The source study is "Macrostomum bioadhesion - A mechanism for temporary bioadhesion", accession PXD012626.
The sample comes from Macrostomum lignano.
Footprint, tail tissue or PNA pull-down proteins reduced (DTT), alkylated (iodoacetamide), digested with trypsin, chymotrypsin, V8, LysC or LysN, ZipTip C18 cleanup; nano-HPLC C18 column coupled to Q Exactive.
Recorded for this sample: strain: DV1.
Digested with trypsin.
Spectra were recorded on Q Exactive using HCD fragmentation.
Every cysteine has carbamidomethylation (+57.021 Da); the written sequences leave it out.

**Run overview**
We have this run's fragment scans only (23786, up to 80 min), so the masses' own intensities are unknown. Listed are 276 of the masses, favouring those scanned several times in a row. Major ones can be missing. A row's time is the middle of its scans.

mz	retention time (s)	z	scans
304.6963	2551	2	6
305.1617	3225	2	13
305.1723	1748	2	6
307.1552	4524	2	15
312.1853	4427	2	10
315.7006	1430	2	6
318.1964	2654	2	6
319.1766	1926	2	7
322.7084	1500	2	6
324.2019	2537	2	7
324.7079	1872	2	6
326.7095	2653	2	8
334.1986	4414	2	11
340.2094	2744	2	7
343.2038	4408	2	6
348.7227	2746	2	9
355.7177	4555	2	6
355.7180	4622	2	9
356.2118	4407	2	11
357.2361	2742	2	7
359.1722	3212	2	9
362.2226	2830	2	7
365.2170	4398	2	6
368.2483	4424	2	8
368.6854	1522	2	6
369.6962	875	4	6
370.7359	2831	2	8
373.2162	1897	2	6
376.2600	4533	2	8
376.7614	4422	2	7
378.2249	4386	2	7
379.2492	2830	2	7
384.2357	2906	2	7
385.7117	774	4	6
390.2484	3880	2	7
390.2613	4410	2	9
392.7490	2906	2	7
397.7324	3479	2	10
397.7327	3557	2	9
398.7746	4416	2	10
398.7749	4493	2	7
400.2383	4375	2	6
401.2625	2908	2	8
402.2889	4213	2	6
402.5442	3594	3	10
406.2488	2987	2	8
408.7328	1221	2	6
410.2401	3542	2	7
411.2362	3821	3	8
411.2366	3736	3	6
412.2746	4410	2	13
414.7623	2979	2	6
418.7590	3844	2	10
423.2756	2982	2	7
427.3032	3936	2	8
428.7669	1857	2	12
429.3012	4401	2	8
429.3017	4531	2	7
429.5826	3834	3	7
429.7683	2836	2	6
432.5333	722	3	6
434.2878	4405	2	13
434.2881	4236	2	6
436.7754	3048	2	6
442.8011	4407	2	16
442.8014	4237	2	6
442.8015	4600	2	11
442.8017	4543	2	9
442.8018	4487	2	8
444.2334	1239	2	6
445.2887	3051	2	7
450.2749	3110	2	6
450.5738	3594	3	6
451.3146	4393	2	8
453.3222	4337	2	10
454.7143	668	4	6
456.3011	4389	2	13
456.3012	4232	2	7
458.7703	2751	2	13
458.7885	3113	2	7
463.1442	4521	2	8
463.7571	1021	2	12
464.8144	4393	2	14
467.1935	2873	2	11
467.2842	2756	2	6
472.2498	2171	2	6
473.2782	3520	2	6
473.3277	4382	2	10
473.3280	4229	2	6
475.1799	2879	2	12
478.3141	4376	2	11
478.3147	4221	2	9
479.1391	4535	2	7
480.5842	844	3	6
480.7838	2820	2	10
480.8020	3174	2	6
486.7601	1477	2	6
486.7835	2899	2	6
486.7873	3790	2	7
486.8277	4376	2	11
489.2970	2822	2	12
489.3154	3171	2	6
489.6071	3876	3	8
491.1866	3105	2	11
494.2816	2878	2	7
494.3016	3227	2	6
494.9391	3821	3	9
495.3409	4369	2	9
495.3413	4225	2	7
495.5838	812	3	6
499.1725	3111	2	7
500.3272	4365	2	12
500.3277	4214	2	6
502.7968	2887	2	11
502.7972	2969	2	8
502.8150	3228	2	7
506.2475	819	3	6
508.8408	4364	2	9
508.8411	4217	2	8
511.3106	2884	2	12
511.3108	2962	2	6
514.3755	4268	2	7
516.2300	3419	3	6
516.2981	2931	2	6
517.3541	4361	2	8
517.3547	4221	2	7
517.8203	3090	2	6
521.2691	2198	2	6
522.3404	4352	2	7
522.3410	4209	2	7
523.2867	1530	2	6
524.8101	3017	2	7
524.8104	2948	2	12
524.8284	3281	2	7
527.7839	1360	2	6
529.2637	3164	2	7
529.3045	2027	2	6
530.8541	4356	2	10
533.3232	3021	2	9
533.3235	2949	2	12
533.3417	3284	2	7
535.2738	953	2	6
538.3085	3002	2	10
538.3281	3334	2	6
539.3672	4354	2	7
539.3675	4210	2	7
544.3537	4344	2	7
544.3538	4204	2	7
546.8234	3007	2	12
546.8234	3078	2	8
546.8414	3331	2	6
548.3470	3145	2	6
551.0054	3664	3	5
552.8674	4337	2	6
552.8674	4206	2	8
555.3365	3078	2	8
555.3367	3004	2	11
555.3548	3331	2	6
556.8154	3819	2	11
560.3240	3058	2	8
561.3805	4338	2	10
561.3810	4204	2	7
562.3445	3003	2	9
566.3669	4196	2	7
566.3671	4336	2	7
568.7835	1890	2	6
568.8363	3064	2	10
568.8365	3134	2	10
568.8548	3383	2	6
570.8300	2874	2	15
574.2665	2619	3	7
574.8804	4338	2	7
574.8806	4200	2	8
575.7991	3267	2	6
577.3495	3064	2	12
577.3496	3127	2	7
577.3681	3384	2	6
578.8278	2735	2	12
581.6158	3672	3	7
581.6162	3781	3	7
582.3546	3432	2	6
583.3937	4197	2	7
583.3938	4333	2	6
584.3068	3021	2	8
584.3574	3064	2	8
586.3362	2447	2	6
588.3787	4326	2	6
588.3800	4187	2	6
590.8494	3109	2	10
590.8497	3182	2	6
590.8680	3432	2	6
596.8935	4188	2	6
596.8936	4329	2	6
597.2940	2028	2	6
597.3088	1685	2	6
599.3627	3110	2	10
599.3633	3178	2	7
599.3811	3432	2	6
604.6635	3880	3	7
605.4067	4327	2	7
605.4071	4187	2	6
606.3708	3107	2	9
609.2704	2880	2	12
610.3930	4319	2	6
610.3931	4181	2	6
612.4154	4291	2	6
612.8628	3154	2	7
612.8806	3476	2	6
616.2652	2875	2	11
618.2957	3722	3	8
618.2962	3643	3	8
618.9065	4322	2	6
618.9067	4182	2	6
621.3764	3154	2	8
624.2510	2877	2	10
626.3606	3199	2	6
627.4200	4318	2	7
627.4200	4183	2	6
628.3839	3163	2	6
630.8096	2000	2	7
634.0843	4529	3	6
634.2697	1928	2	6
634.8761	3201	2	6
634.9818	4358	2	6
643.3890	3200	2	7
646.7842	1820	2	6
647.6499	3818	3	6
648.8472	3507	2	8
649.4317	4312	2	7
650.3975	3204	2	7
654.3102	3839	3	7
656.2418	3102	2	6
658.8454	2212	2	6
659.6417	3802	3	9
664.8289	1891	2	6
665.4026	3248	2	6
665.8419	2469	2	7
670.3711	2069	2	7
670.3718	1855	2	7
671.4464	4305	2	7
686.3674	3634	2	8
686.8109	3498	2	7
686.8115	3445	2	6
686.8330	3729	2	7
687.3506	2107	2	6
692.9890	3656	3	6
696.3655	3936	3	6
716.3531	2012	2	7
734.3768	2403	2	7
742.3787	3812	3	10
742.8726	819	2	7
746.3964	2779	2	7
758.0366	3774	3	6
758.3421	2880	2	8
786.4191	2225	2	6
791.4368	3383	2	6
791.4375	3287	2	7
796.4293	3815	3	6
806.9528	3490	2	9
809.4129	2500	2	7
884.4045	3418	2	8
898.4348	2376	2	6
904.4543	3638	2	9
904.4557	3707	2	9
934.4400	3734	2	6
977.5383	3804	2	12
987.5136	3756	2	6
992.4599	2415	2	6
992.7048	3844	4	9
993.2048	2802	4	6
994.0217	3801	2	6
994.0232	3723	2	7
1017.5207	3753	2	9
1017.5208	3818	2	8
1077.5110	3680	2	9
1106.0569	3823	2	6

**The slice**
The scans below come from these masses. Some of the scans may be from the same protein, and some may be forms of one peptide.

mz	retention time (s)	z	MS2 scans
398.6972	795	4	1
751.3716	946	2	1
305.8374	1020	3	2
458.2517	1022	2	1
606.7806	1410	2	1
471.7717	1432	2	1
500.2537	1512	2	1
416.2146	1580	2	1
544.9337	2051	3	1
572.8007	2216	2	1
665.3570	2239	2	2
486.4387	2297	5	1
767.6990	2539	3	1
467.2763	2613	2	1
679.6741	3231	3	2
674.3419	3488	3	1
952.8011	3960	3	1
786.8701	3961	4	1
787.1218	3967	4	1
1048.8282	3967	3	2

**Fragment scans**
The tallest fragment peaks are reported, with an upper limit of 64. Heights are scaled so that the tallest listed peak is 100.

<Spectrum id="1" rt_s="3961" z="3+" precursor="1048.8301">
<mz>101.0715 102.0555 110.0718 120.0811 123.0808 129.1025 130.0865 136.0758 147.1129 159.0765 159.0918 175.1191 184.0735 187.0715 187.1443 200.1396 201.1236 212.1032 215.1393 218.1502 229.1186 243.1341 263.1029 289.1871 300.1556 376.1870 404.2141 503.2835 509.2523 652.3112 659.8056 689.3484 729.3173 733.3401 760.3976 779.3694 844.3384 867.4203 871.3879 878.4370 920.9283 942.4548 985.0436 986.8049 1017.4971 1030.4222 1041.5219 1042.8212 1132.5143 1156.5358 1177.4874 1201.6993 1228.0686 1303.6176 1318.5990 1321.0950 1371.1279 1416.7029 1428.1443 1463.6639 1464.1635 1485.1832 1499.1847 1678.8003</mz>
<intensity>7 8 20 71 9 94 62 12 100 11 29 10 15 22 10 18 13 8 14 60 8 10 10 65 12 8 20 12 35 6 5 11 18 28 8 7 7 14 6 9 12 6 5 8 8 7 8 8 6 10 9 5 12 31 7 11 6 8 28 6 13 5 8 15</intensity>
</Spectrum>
Assignments: imm E = 102.0555, imm F = 120.0811, y1-H2O = 129.1025, y1-NH3 = 130.0865, y1 = 147.1129, a2 = 159.0765, imm W = 159.0918, b2 = 187.0715, y2-H2O = 200.1396, y2-NH3 = 201.1236, int. EI-CO = 215.1393, y2 = 218.1502, int. DI = 229.1186, int. EI = 243.1341, int. FD = 263.1029, y3 = 289.1871, b3 = 300.1556, int. EVF = 376.1870, y4 = 404.2141, y5 = 503.2835, y10++ = 509.2523, b11++ = 652.3112, y12++ = 659.8056, y7 = 689.3484, y13++ = 733.3401, y16++ = 920.9283, b8 = 942.4548, y10 = 1017.4971, b9 = 1041.5219, p-NH3+++ = 1042.8212, y11 = 1132.5143, b20++ = 1228.0686, b11 = 1303.6176, y12 = 1318.5990, b22++ = 1321.0950, b12 = 1416.7029, b24++ = 1428.1443, b25++ = 1463.6639, b25++ iso1 = 1464.1635, b26++ = 1499.1847, b14 = 1678.8003
Hits:
  GEIEDIREVFDLFDFWDGRDGEVDAAK with an M+1 precursor (99%)

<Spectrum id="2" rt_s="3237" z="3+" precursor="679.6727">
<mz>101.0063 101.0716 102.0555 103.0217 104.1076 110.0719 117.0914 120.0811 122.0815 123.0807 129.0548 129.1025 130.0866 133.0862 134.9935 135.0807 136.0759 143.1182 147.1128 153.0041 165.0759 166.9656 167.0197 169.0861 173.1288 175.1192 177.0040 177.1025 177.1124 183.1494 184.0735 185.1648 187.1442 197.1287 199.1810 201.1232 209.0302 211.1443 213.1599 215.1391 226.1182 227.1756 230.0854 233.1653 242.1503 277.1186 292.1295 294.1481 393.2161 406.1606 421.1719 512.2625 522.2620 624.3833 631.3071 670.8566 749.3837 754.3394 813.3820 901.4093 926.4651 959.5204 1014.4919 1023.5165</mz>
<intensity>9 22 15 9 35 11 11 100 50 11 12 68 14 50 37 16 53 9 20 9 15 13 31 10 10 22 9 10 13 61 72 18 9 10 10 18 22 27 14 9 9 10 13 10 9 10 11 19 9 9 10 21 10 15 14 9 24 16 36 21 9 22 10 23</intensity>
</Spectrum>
Assignments: imm Q = 101.0716, imm E = 102.0555, imm F = 120.0811, y1-H2O = 129.1025, y1-NH3 = 130.0866, imm Y = 136.0759, y1 = 147.1128, y2-NH3 = 277.1186, y2 = 294.1481, y3 = 393.2161, int. FEE = 406.1606, int. YQE = 421.1719, y8++ = 512.2625, y4 = 522.2620, int. PIYQE = 631.3071, y6-CH4SO = 749.3837, b6 = 754.3394, y6 = 813.3820, b7 = 901.4093, y7 = 926.4651, y8-CH4SO = 959.5204, b8 = 1014.4919, y8 = 1023.5165
Hits:
  GYKFEEFLPIYQEVM(+15.99)K (99%)

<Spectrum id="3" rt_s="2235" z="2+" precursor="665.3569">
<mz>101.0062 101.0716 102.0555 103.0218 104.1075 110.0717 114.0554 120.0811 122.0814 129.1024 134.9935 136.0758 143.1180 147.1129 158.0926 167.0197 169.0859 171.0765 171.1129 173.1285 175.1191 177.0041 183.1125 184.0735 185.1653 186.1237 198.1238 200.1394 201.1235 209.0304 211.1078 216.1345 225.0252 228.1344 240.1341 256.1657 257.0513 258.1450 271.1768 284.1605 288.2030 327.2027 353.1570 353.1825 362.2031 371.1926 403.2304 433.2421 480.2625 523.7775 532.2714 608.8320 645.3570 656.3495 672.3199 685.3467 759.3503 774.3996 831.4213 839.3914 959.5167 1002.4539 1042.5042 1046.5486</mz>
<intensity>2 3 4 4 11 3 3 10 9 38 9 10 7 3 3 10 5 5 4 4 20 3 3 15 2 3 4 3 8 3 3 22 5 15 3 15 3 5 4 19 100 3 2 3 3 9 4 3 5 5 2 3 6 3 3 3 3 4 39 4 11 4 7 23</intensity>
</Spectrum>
Assignments: imm E = 102.0555, b1 = 114.0554, int. GL-CO = 143.1180, y1-NH3 = 158.0926, b2 = 171.0765, int. GL = 171.1129, int. LS-CO = 173.1285, y1 = 175.1191, int. LS-H2O = 183.1125, int. KG = 186.1237, int. SK-H2O = 198.1238, int. LS = 201.1235, int. SK = 216.1345, int. GLS-H2O = 240.1341, a3 = 256.1657, int. GLS = 258.1450, y2-NH3 = 271.1768, b3 = 284.1605, y2 = 288.2030, b4-H2O = 353.1825, b4 = 371.1926, y3 = 403.2304, y8++ = 480.2625, y9++ = 523.7775, y4 = 532.2714, y11++ = 608.8320, y5 = 645.3570, p-H2O++ = 656.3495, b7 = 685.3467, y6 = 774.3996, y7 = 831.4213, y8 = 959.5167, b10 = 1042.5042, y9 = 1046.5486
Hits:
  (+42.01)-AGLSKGEIEDIR (99%)

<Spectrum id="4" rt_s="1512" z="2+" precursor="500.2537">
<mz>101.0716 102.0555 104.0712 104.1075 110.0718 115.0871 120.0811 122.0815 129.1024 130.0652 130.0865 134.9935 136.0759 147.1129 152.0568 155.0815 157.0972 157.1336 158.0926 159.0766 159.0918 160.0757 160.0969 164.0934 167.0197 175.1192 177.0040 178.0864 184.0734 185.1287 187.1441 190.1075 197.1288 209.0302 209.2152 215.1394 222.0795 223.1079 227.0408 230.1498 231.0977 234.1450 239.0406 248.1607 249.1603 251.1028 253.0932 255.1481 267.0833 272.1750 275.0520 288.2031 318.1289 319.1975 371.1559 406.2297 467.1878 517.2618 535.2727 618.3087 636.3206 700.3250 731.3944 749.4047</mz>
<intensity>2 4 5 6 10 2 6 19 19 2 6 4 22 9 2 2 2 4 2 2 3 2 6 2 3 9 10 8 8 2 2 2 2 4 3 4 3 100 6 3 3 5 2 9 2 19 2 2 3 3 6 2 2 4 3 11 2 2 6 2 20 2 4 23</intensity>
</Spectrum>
Assignments: imm E = 102.0555, y1-H2O = 129.1024, y1-NH3 = 130.0865, imm Y = 136.0759, y1 = 147.1129, int. SA = 159.0766, int. LT-CO = 187.1441, int. LT-H2O = 197.1288, int. LT = 215.1394, a2 = 223.1079, y2-H2O = 230.1498, int. TE = 231.0977, y2 = 248.1607, b2 = 251.1028, int. TES = 318.1289, y3 = 319.1975, y4 = 406.2297, y5-H2O = 517.2618, y5 = 535.2727, y6-H2O = 618.3087, y6 = 636.3206, y7-H2O = 731.3944, y7 = 749.4047
Hits:
  SYLTESATK (99%)

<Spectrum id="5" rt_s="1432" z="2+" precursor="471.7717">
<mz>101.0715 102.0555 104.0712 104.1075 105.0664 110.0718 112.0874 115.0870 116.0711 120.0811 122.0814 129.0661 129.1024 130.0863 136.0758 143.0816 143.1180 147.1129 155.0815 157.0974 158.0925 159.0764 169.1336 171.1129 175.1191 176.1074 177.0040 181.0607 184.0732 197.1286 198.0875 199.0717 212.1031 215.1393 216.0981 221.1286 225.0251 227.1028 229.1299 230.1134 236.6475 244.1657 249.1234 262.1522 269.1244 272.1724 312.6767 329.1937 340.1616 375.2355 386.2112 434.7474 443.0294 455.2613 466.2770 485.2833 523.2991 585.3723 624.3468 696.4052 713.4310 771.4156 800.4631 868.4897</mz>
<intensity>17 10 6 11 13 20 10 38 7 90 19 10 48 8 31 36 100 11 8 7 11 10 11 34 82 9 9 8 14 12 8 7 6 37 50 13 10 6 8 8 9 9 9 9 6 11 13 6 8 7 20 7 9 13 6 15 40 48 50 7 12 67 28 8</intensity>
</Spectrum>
Assignments: imm Q = 101.0715, imm R-NH3 = 112.0874, a2 = 115.0870, b2 = 143.0816, y1-NH3 = 158.0925, y1 = 175.1191, b3-H2O = 212.1031, b3 = 230.1134, y4++ = 236.6475, b4-H2O = 340.1616, y3 = 375.2355, y4-NH3 = 455.2613, y5 = 585.3723, y6-NH3 = 696.4052, y6 = 713.4310, y7 = 800.4631
Hits:
  AASQLPVTR (99%)

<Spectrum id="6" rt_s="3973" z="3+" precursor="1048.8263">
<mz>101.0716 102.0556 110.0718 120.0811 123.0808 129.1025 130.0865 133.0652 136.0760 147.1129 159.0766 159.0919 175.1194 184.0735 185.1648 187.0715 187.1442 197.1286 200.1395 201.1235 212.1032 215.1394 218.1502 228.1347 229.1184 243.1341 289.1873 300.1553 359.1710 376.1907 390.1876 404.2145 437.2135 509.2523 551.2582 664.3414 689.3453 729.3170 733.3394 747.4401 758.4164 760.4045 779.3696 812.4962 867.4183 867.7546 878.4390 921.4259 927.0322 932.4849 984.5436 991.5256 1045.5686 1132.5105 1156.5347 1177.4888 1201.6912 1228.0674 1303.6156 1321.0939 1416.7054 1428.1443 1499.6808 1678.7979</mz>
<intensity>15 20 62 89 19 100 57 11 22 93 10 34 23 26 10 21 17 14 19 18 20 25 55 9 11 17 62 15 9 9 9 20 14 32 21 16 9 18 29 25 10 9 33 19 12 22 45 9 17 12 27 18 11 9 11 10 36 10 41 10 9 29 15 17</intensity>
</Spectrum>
Assignments: imm E = 102.0556, imm F = 120.0811, y1-H2O = 129.1025, y1-NH3 = 130.0865, y1 = 147.1129, a2 = 159.0766, imm W = 159.0919, b2 = 187.0715, y2-H2O = 200.1395, y2-NH3 = 201.1235, int. EI-CO = 215.1394, y2 = 218.1502, int. DI = 229.1184, int. EI = 243.1341, y3 = 289.1873, b3 = 300.1553, y4 = 404.2145, y10++ = 509.2523, y7 = 689.3453, y13++ = 733.3394, b20++ = 1228.0674, b11 = 1303.6156, b22++ = 1321.0939, b12 = 1416.7054, b24++ = 1428.1443, b14 = 1678.7979
Hits:
  GEIEDIREVFDLFDFWDGRDGEVDAAK with an M+1 precursor (99%)

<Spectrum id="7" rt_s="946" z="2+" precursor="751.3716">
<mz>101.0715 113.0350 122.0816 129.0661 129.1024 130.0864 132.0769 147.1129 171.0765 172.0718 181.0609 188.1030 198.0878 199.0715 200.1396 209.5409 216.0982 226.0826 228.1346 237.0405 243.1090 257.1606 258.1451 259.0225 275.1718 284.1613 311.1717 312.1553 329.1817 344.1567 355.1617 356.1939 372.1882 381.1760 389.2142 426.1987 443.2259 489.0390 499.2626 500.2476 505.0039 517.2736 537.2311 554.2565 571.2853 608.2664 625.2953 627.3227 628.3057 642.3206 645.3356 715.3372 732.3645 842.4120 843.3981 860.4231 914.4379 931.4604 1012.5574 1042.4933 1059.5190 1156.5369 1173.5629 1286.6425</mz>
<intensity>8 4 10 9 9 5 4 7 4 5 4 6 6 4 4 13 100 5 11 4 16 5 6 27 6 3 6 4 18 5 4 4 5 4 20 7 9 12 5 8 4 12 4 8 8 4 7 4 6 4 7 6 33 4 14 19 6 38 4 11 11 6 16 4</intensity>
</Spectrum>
Assignments: imm Q = 101.0715, y1-H2O = 129.1024, y1-NH3 = 130.0864, y1 = 147.1129, a2 = 188.1030, b2-H2O = 198.0878, b2-NH3 = 199.0715, int. NL-CO = 200.1396, b2 = 216.0982, int. NL = 228.1346, int. NQ = 243.1090, y2-H2O = 257.1606, y2-NH3 = 258.1451, y2 = 275.1718, b3-H2O = 311.1717, b3-NH3 = 312.1553, b3 = 329.1817, int. QSQ = 344.1567, int. LNQ = 356.1939, y3-NH3 = 372.1882, y3 = 389.2142, b4-NH3 = 426.1987, b4 = 443.2259, y4-H2O = 499.2626, y4-NH3 = 500.2476, y4 = 517.2736, b5-NH3 = 554.2565, b5 = 571.2853, b6-NH3 = 625.2953, y5-NH3 = 628.3057, b6 = 642.3206, y5 = 645.3356, y6-NH3 = 715.3372, y6 = 732.3645, y7-H2O = 842.4120, y7-NH3 = 843.3981, y7 = 860.4231, y8-NH3 = 914.4379, y8 = 931.4604, y9-NH3 = 1042.4933, y9 = 1059.5190, y10-NH3 = 1156.5369, y10 = 1173.5629, y11 = 1286.6425
Hits:
  TNLNQAQSQQNQK (99%)

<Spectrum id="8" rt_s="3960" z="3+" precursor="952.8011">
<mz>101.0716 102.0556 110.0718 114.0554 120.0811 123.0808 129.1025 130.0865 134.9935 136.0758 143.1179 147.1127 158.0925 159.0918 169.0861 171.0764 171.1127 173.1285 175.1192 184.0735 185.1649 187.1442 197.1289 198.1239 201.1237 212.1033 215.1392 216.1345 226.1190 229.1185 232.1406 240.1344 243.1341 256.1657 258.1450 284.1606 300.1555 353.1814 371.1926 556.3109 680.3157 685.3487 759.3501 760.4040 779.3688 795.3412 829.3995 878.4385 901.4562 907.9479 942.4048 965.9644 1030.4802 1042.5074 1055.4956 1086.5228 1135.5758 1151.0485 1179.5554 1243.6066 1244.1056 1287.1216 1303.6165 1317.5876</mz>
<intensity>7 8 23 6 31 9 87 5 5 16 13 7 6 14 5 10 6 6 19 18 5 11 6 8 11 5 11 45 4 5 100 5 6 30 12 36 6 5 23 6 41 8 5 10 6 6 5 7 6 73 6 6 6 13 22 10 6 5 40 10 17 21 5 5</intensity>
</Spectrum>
Relative to scan 3, this peptide measures about 1526.68 Da heavier. The peaks in common include that scan's b1, b2, b3, b4, b7, b10 and y1. Shifted by that mass, divided by the ion's charge: that scan's y8++ to 1243.6066 (y20++ here), y9++ to 1287.1216 (y21++ here).
Assignments: imm E = 102.0556, b1 = 114.0554, imm F = 120.0811, int. GL-CO = 143.1179, y1-NH3 = 158.0925, imm W = 159.0918, b2 = 171.0764, int. GL = 171.1127, int. LS-CO = 173.1285, y1 = 175.1192, int. SK-H2O = 198.1239, int. LS = 201.1237, int. EI-CO = 215.1392, int. SK = 216.1345, int. DI = 229.1185, y2 = 232.1406, int. GLS-H2O = 240.1344, int. EI = 243.1341, a3 = 256.1657, int. GLS = 258.1450, b3 = 284.1606, int. GEI = 300.1555, b4-H2O = 353.1814, b4 = 371.1926, b6 = 556.3109, y5 = 680.3157, b7 = 685.3487, y6 = 795.3412, b16++ = 901.4562, y14++ = 907.9479, y7 = 942.4048, b10 = 1042.5074, y8 = 1055.4956, y17++ = 1086.5228, y18++ = 1151.0485, y19++ = 1179.5554, y20++ = 1243.6066, y20++ iso1 = 1244.1056, y21++ = 1287.1216, y10 = 1317.5876
Hits:
  (+42.01)-AGLSKGEIEDIREVFDLFDFWDGR (99%)

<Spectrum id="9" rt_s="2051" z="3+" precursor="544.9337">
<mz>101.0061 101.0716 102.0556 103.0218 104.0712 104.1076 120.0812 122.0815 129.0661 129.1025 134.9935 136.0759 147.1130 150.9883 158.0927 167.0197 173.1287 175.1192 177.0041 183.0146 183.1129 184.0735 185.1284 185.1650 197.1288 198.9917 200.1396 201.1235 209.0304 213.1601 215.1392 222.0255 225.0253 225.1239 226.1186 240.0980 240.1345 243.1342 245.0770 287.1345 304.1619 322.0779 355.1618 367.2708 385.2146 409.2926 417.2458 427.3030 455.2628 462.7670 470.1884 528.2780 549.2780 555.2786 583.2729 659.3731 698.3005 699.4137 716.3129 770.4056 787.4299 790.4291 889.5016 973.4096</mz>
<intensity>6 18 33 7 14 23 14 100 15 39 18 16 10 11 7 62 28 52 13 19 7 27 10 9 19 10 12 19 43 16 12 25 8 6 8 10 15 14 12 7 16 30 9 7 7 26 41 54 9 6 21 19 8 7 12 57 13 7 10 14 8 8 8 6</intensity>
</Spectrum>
Assignments: imm Q = 101.0716, a1 = 102.0556, y1-NH3 = 158.0927, y1 = 175.1192, b2-H2O = 240.1345, y2-NH3 = 287.1345, y2 = 304.1619, b3-H2O = 355.1618, y6-H2O++ = 385.2146, y3 = 417.2458, b4-H2O = 470.1884, y4-H2O = 528.2780, b5-H2O = 583.2729, y5 = 659.3731, b6-H2O = 698.3005, b6 = 716.3129, y6-NH3 = 770.4056, y6 = 787.4299, b8 = 973.4096
Hits:
  EKDDLDEQIELER with an M+1 precursor (99%)

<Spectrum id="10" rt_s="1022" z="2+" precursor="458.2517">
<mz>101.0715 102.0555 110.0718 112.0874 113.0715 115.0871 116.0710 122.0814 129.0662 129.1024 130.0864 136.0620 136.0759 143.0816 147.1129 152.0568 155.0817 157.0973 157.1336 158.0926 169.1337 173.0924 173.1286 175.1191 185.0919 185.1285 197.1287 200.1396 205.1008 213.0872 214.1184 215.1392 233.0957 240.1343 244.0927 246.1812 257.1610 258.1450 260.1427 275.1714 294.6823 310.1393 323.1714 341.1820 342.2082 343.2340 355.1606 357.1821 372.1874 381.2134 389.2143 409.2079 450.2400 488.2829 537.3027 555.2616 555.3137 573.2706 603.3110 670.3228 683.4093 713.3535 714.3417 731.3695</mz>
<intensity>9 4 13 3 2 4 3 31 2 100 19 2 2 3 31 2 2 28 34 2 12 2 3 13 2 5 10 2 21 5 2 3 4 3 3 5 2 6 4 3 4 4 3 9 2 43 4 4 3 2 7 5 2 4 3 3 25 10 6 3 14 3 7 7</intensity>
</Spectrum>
Assignments: y1-H2O = 129.1024, y1-NH3 = 130.0864, y1 = 147.1129, a2 = 205.1008, b2 = 233.0957, y2 = 246.1812, int. PDP = 310.1393, int. KPD = 341.1820, y6++ = 342.2082, y3 = 343.2340, int. PDPV = 409.2079, y5-H2O = 537.3027, b5-H2O = 555.2616, y5 = 555.3137, b5 = 573.2706, b6 = 670.3228, y6 = 683.4093
Hits:
  TMKPDPVK (99%)

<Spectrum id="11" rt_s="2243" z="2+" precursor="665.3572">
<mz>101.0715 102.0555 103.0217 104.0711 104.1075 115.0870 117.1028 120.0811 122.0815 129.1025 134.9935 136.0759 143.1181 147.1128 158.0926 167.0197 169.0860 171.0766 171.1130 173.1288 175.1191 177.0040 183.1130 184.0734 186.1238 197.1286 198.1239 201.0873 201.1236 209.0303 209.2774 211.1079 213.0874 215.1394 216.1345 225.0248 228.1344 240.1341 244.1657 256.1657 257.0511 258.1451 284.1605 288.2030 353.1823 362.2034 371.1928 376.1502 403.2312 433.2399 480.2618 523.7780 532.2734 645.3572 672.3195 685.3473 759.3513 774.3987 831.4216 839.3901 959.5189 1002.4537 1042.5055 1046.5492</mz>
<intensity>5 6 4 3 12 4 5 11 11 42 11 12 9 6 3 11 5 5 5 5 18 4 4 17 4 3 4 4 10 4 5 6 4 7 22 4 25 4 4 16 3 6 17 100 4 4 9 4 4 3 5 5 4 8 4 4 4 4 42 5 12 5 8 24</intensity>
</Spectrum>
The same precursor as scan 3 and at about the same time. Shared peaks include scan 3's y4, y5, y6, y7, y8, y8++, y9 and y9++.
Assignments: imm E = 102.0555, int. GL-CO = 143.1181, y1-NH3 = 158.0926, b2 = 171.0766, int. GL = 171.1130, int. LS-CO = 173.1288, y1 = 175.1191, int. LS-H2O = 183.1130, int. KG = 186.1238, int. SK-H2O = 198.1239, int. LS = 201.1236, int. SK = 216.1345, int. GLS-H2O = 240.1341, a3 = 256.1657, int. GLS = 258.1451, b3 = 284.1605, y2 = 288.2030, b4-H2O = 353.1823, b4 = 371.1928, y3 = 403.2312, y8++ = 480.2618, y9++ = 523.7780, y4 = 532.2734, y5 = 645.3572, b7 = 685.3473, y6 = 774.3987, y7 = 831.4216, y8 = 959.5189, b10 = 1042.5055, y9 = 1046.5492
Hits:
  (+42.01)-AGLSKGEIEDIR (99%)

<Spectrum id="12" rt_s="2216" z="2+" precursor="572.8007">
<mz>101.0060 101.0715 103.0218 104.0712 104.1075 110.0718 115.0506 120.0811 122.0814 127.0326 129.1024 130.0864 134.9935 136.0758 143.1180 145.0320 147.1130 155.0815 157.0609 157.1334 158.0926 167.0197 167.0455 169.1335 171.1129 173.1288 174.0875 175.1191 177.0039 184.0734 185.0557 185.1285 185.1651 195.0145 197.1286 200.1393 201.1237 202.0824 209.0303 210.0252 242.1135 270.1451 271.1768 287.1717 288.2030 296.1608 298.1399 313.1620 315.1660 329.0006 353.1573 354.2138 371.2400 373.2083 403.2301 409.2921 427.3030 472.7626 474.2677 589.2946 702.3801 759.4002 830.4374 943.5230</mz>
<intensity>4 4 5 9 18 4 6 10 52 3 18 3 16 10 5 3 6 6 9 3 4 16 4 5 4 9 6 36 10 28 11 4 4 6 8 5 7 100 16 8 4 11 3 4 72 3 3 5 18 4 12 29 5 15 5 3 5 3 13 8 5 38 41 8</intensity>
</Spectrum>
Assignments: int. GL-CO = 143.1180, int. IA-CO = 157.1334, y1-NH3 = 158.0926, int. GL = 171.1129, a2 = 174.0875, y1 = 175.1191, b2-H2O = 184.0734, b2-NH3 = 185.0557, int. IA = 185.1285, b2 = 202.0824, y2-NH3 = 271.1768, a3 = 287.1717, y2 = 288.2030, b3-NH3 = 298.1399, b3 = 315.1660, y3 = 403.2301, y4 = 474.2677, y5 = 589.2946, y6 = 702.3801, y7 = 759.4002, y8 = 830.4374, y9 = 943.5230
Hits:
  SNIAGLDADIR (99%)

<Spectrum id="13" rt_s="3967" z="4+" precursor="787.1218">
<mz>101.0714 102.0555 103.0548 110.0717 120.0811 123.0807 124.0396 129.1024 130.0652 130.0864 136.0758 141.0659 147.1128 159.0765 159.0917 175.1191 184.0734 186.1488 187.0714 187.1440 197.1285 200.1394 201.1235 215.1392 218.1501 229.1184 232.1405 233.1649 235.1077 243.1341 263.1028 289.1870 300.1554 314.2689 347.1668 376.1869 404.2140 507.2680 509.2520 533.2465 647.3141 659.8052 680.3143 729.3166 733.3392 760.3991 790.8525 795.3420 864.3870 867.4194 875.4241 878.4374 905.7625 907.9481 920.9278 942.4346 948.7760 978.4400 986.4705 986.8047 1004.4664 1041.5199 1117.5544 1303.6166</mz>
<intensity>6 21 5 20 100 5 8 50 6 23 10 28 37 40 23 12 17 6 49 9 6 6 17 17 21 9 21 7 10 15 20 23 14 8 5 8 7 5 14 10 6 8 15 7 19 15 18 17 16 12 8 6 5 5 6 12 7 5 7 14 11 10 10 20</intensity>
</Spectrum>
Assignments: imm E = 102.0555, imm F = 120.0811, y1-H2O = 129.1024, y1-NH3 = 130.0864, y1 = 147.1128, a2 = 159.0765, imm W = 159.0917, b2 = 187.0714, y2-H2O = 200.1394, y2-NH3 = 201.1235, int. EI-CO = 215.1392, y2 = 218.1501, int. DI = 229.1184, int. FD-CO = 235.1077, int. EI = 243.1341, int. FD = 263.1028, y3 = 289.1870, b3 = 300.1554, int. EVF = 376.1869, y4 = 404.2140, y10++ = 509.2520, y12++ = 659.8052, y13++ = 733.3392, y14++ = 790.8525, y15++ = 864.3870, y22+++ = 867.4194, y23+++ = 905.7625, y16++ = 920.9278, y24+++ = 948.7760, y17++ = 978.4400, y25+++ = 986.4705, y25+++ iso1 = 986.8047, b9 = 1041.5199, b11 = 1303.6166
Hits:
  GEIEDIREVFDLFDFWDGRDGEVDAAK with an M+2 precursor (99%)

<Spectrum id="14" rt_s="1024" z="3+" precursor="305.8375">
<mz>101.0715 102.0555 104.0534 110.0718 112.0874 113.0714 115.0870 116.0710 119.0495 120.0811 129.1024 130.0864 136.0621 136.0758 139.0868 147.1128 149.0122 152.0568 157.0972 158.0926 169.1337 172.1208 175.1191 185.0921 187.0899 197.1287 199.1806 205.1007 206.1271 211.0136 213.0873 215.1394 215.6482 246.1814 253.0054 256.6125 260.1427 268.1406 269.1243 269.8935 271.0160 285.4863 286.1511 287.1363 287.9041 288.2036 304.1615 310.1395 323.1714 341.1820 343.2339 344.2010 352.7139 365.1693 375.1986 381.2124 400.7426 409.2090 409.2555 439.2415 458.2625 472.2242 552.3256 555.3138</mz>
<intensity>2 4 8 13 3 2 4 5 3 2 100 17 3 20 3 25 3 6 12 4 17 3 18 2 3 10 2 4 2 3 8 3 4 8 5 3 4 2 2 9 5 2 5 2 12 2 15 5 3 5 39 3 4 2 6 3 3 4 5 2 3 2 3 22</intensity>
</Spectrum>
Same neutral mass as scan 10, at another charge and at about the same time. The peaks in common include that scan's y1, y2, y3 and y5.
Assignments: imm M = 104.0534, y1-H2O = 129.1024, y1-NH3 = 130.0864, y1 = 147.1128, y3++ = 172.1208, a2 = 205.1007, y2 = 246.1814, b5++ = 287.1363, int. PDP = 310.1395, int. KPD = 341.1820, y3 = 343.2339, int. PDPV = 409.2090, y4 = 458.2625, int. MKPD = 472.2242, y5 = 555.3138
Hits:
  TMKPDPVK (99%)

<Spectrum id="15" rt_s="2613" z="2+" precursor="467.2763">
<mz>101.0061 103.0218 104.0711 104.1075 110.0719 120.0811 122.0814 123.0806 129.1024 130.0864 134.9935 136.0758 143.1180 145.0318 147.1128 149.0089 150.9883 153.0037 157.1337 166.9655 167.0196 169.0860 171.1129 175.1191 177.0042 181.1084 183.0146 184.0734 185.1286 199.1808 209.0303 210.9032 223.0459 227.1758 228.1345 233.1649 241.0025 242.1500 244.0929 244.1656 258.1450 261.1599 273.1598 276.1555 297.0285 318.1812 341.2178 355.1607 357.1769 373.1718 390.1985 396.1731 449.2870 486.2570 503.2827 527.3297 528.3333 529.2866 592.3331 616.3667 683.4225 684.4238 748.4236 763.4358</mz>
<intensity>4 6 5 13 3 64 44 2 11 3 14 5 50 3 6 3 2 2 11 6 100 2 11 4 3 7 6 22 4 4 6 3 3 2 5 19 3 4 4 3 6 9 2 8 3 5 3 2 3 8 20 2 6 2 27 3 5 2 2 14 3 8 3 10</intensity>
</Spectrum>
Assignments: imm F = 120.0811, y1-H2O = 129.1024, y1-NH3 = 130.0864, a2 = 143.1180, y1 = 147.1128, b2 = 171.1129, y2-H2O = 258.1450, y2 = 276.1555, b3 = 318.1812, int. IIN = 341.2178, int. INE = 357.1769, y3-NH3 = 373.1718, y3 = 390.1985, y4-NH3 = 486.2570, y4 = 503.2827, y5 = 616.3667, y6 = 763.4358
Hits:
  GLFIINEK (95%)

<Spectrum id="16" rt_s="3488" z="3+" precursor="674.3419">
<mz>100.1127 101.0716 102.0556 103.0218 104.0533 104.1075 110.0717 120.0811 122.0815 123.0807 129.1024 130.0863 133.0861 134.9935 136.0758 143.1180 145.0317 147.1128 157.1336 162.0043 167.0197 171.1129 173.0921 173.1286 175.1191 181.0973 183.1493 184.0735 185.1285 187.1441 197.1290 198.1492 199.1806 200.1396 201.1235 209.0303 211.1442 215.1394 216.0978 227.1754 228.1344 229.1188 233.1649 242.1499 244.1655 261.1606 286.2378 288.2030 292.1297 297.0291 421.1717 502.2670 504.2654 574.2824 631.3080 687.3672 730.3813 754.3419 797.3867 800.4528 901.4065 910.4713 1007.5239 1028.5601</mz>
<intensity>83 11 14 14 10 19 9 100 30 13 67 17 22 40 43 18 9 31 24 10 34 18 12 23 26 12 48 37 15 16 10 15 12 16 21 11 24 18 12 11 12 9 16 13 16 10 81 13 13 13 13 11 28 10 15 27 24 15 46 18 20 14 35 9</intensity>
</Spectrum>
Relative to scan 2, the neutral mass is about 15.99 Da lighter. Shared peaks include scan 2's b6, b7 and y1. Shifted by that mass, divided by the ion's charge: scan 2's y6 to 797.3867, y7 to 910.4713, y8 to 1007.5239, y8++ to 504.2654.
Assignments: imm Q = 101.0716, imm E = 102.0556, imm M = 104.0533, imm F = 120.0811, y1-H2O = 129.1024, y1-NH3 = 130.0863, imm Y = 136.0758, y1 = 147.1128, int. YQE = 421.1717, int. PIYQ = 502.2670, y8++ = 504.2654, int. PIYQE = 631.3080, int. PIYQEV = 730.3813, b6 = 754.3419, y6 = 797.3867, b7 = 901.4065, y7 = 910.4713, y8 = 1007.5239
Hits:
  GYKFEEFLPIYQEVMK (90%)

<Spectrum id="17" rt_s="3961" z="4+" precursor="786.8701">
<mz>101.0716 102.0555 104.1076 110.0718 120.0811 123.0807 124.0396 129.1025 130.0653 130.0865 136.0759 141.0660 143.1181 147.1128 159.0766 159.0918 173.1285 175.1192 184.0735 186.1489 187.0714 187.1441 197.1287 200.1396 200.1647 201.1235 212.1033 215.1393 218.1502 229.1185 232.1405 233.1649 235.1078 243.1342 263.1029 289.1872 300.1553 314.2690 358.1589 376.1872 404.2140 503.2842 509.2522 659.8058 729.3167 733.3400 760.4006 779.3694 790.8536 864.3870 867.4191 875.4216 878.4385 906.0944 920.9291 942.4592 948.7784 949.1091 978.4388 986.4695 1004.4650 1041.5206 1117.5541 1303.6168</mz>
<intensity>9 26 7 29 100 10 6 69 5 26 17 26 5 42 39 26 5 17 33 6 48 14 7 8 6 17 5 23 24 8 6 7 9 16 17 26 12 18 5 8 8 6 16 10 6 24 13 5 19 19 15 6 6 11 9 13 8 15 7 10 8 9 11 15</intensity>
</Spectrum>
Assignments: imm E = 102.0555, imm F = 120.0811, y1-H2O = 129.1025, y1-NH3 = 130.0865, y1 = 147.1128, a2 = 159.0766, imm W = 159.0918, b2 = 187.0714, y2-H2O = 200.1396, y2-NH3 = 201.1235, int. EI-CO = 215.1393, y2 = 218.1502, int. DI = 229.1185, int. FD-CO = 235.1078, int. EI = 243.1342, int. FD = 263.1029, y3 = 289.1872, b3 = 300.1553, int. IED = 358.1589, int. EVF = 376.1872, y4 = 404.2140, y5 = 503.2842, y10++ = 509.2522, y12++ = 659.8058, y13++ = 733.3400, y14++ = 790.8536, y15++ = 864.3870, y22+++ = 867.4191, y16++ = 920.9291, b8 = 942.4592, y24+++ = 948.7784, y24+++ iso1 = 949.1091, y17++ = 978.4388, y25+++ = 986.4695, b9 = 1041.5206, b11 = 1303.6168
Hits:
  GEIEDIREVFDLFDFWDGRDGEVDAAK with an M+1 precursor (99%)

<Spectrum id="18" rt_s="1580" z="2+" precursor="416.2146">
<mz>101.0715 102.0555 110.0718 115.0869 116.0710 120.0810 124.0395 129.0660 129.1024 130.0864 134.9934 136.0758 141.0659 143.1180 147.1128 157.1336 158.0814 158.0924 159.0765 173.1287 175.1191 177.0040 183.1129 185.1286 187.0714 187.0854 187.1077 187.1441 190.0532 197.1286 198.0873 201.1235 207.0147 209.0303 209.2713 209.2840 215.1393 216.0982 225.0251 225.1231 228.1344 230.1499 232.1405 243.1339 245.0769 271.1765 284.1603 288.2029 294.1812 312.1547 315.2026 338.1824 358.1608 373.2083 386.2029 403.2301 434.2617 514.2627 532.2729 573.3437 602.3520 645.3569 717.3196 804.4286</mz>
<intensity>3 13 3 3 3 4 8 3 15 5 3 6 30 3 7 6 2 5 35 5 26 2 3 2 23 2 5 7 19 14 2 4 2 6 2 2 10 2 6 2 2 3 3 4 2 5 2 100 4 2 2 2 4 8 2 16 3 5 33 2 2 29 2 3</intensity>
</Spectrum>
Compared with scan 3, the neutral mass is about 498.28 Da lighter. The peaks in common include scan 3's y1, y2, y3, y4 and y5.
Assignments: imm E = 102.0555, y1-NH3 = 158.0924, a2 = 159.0765, y1 = 175.1191, b2 = 187.0714, int. EI-CO = 215.1393, int. EI-H2O = 225.1231, int. EI = 243.1339, int. ED = 245.0769, y2-NH3 = 271.1765, y2 = 288.2029, int. IED = 358.1608, y3-NH3 = 386.2029, y3 = 403.2301, y4-H2O = 514.2627, y4 = 532.2729, y5 = 645.3569
Hits:
  GEIEDIR (98%)

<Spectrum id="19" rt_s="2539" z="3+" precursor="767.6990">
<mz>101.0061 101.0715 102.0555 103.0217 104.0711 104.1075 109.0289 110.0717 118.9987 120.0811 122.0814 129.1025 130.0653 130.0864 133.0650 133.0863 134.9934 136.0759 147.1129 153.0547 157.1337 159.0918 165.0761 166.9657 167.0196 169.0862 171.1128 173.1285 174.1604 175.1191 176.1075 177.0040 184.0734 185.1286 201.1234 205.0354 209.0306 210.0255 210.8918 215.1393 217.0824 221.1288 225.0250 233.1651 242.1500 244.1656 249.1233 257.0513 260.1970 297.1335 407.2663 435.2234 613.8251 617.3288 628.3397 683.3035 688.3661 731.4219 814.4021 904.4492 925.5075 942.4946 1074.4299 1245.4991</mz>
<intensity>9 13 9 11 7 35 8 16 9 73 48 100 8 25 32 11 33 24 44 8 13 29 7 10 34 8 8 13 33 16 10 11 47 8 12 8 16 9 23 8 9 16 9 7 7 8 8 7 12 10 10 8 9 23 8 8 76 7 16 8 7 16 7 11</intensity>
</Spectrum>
Assignments: imm E = 102.0555, imm H = 110.0717, imm F = 120.0811, y1-H2O = 129.1025, y1-NH3 = 130.0864, imm Y = 136.0759, y1 = 147.1129, a2 = 221.1288, b2 = 249.1233, y2 = 260.1970, y3 = 407.2663, y10++ = 613.8251, y6 = 814.4021, y7 = 942.4946, b9 = 1074.4299, b11 = 1245.4991
Hits:
  FTDTHEDLDGNIKYEDFIK with an M+1 precursor (90%)

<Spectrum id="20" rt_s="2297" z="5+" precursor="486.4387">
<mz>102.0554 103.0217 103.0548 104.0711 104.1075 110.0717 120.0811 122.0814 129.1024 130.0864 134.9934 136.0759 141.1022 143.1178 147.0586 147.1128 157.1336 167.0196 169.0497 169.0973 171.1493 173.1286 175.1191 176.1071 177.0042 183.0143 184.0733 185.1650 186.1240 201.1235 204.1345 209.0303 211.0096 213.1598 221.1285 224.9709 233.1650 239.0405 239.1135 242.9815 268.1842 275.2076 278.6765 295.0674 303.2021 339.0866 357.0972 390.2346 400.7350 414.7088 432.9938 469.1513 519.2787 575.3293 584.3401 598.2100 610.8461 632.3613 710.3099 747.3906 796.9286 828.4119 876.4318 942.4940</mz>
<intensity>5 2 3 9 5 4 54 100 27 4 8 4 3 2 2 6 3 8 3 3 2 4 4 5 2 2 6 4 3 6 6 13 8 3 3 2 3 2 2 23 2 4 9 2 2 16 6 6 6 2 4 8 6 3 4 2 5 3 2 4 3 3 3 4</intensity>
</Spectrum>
Assignments: imm E = 102.0554, imm H = 110.0717, imm F = 120.0811, y1-H2O = 129.1024, y1-NH3 = 130.0864, imm Y = 136.0759, y1 = 147.1128, a2 = 221.1285, y4++ = 268.1842, y2 = 275.2076, y7 = 942.4940
Hits:
  FTDTHEDLDGNIKYEDFIKK (60%)
Likely also present: LGKDAVEDLESVGK/3 at m/z 487.26, with y2 = 204.1345, y3 = 303.2021, y4 = 390.2346, y5 = 519.2787, b6 = 584.3401, y6 = 632.3613, y7 = 747.3906, b8 = 828.4119, y8 = 876.4318

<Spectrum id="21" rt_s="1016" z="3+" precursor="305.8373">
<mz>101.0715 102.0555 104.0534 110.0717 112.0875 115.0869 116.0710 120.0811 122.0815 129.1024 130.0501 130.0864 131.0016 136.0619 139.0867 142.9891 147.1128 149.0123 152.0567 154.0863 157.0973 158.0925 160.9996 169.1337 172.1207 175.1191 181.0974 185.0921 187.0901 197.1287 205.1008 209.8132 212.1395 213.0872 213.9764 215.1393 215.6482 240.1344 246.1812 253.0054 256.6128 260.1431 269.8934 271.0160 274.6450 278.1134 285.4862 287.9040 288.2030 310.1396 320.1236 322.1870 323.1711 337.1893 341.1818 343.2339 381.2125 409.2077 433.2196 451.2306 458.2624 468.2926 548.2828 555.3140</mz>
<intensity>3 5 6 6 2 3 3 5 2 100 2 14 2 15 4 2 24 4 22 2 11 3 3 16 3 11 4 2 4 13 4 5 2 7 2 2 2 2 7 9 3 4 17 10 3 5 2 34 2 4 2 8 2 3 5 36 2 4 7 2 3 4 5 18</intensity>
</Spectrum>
Same precursor as scan 14 and at about the same time. Shared peaks include that scan's y1, y2, y3, y3++, y4 and y5.
Assignments: imm M = 104.0534, y1-H2O = 129.1024, y1-NH3 = 130.0864, y1 = 147.1128, y3++ = 172.1207, b3++ = 181.0974, a2 = 205.1008, y2 = 246.1812, int. PDP = 310.1396, int. KPD = 341.1818, y3 = 343.2339, int. PDPV = 409.2077, y4 = 458.2624, y5 = 555.3140
Hits:
  TMKPDPVK (99%)

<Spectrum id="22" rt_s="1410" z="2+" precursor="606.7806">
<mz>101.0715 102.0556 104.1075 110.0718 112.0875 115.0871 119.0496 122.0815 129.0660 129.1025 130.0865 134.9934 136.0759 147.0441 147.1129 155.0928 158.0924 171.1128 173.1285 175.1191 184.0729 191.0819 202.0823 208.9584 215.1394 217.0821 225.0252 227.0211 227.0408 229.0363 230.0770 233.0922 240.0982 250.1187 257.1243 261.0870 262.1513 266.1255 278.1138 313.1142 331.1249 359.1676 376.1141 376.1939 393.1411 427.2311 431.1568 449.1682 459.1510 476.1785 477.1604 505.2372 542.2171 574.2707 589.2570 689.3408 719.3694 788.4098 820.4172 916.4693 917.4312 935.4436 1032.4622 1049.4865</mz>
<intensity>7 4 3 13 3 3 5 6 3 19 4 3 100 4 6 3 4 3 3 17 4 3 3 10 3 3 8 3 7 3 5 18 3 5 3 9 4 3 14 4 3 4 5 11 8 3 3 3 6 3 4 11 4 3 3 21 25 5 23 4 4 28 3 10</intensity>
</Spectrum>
Assignments: imm E = 102.0556, imm R-NH3 = 112.0875, imm Y = 136.0759, y1-NH3 = 158.0924, y1 = 175.1191, int. NS-H2O = 184.0729, int. NS = 202.0823, int. TL = 215.1394, int. DT = 217.0821, int. ND = 230.0770, a2 = 250.1187, b2-NH3 = 261.0870, y2 = 262.1513, b2 = 278.1138, int. NDT-H2O = 313.1142, int. NDT = 331.1249, y3-NH3 = 359.1676, b3-NH3 = 376.1141, y3 = 376.1939, b3 = 393.1411, b4-H2O = 476.1785, b4-NH3 = 477.1604, y4 = 505.2372, b5-H2O = 589.2570, y6 = 719.3694, y7 = 820.4172, y8-H2O = 917.4312, y8 = 935.4436, y9-NH3 = 1032.4622, y9 = 1049.4865
Hits:
  YNDTLTENSR (99%)

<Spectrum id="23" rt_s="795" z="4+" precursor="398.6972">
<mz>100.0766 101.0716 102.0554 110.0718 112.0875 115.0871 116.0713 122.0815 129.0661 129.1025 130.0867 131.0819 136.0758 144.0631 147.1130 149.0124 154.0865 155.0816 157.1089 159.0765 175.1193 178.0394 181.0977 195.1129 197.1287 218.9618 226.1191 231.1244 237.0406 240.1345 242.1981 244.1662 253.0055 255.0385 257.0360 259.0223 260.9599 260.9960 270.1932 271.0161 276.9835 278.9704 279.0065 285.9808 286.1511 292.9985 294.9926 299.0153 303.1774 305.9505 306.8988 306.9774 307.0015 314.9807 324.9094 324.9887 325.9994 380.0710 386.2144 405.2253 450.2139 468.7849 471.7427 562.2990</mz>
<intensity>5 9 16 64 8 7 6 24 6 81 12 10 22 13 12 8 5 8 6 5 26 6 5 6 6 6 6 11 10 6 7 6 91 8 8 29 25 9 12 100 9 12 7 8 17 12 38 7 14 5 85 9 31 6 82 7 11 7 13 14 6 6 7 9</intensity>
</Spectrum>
Assignments: imm Q = 101.0716, imm E = 102.0554, imm H = 110.0718, imm R-NH3 = 112.0875, imm Y = 136.0758, y1-H2O = 157.1089, y1 = 175.1193, a2 = 242.1981, b2 = 270.1932, y2-NH3 = 286.1511, y2 = 303.1774, y3-CH4SO = 386.2144, b6-H2O++ = 405.2253, y3 = 450.2139, b7++ = 471.7427, b4 = 562.2990
Hits:
  RIYEKHDEAM(+15.99)QR (85%)

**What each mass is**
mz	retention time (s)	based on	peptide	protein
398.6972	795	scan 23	RIYEKHDEAM(+15.99)QR	DUF4200 domain-containing protein (A0A1I8GFW5)
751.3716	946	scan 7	TNLNQAQSQQNQK	DUF4200 domain-containing protein (A0A1I8GFW5)
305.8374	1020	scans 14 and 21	TMKPDPVK	Thioredoxin peroxidase (A0A267DZ29)
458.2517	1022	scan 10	TMKPDPVK	Thioredoxin peroxidase (A0A267DZ29)
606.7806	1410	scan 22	YNDTLTENSR	DUF4200 domain-containing protein (A0A1I8GFW5)
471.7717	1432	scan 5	AASQLPVTR	dihydropyrimidinase (A0A267GK21)
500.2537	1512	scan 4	SYLTESATK	DUF4200 domain-containing protein (A0A1I8GFW5)
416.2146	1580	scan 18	GEIEDIR	EF-hand domain-containing protein (A0A267GMP6)
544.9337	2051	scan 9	EKDDLDEQIELER with an M+1 precursor	DUF4200 domain-containing protein (A0A1I8GFW5)
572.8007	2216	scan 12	SNIAGLDADIR	DUF4200 domain-containing protein (A0A1I8GFW5)
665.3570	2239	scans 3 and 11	(+42.01)-AGLSKGEIEDIR	EF-hand domain-containing protein (A0A267GMP6)
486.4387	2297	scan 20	FTDTHEDLDGNIKYEDFIKK (uncertain)	a variant or close relative of EF-hand domain-containing protein (A0A267GMP6), if the peptide is right
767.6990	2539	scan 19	FTDTHEDLDGNIKYEDFIK with an M+1 precursor	a variant or close relative of EF-hand domain-containing protein (A0A267GMP6)
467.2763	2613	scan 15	GLFIINEK	Thioredoxin peroxidase (A0A267DZ29)
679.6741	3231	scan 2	GYKFEEFLPIYQEVM(+15.99)K	EF-hand domain-containing protein (A0A267GMP6)
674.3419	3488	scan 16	GYKFEEFLPIYQEVMK	EF-hand domain-containing protein (A0A267GMP6)
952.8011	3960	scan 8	(+42.01)-AGLSKGEIEDIREVFDLFDFWDGR	EF-hand domain-containing protein (A0A267GMP6)
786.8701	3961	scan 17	GEIEDIREVFDLFDFWDGRDGEVDAAK with an M+1 precursor	EF-hand domain-containing protein (A0A267GMP6)
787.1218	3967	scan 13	GEIEDIREVFDLFDFWDGRDGEVDAAK with an M+2 precursor	EF-hand domain-containing protein (A0A267GMP6)
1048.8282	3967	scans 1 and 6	GEIEDIREVFDLFDFWDGRDGEVDAAK with an M+1 precursor	EF-hand domain-containing protein (A0A267GMP6)

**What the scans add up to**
- Scans 1, 2, 3, 6, 8, 11, 13, 16, 17, 18 and 19: 6 peptides of EF-hand domain-containing protein (BOX15_Mlig029894g3, A0A267GMP6) or of its close relatives. Scan 20 may belong here too.
- Scans 4, 7, 9, 12, 22 and 23: 6 peptides of DUF4200 domain-containing protein (A0A1I8GFW5). These scans cover residues 67-79, 94-117, 163-172, 206-214 and 295-306 of its 929 residues.
- Scans 10, 14, 15 and 21: 2 peptides of Thioredoxin peroxidase (BOX15_Mlig001693g3, A0A267DZ29). These scans cover residues 207-214 and 261-268 of its 276 residues.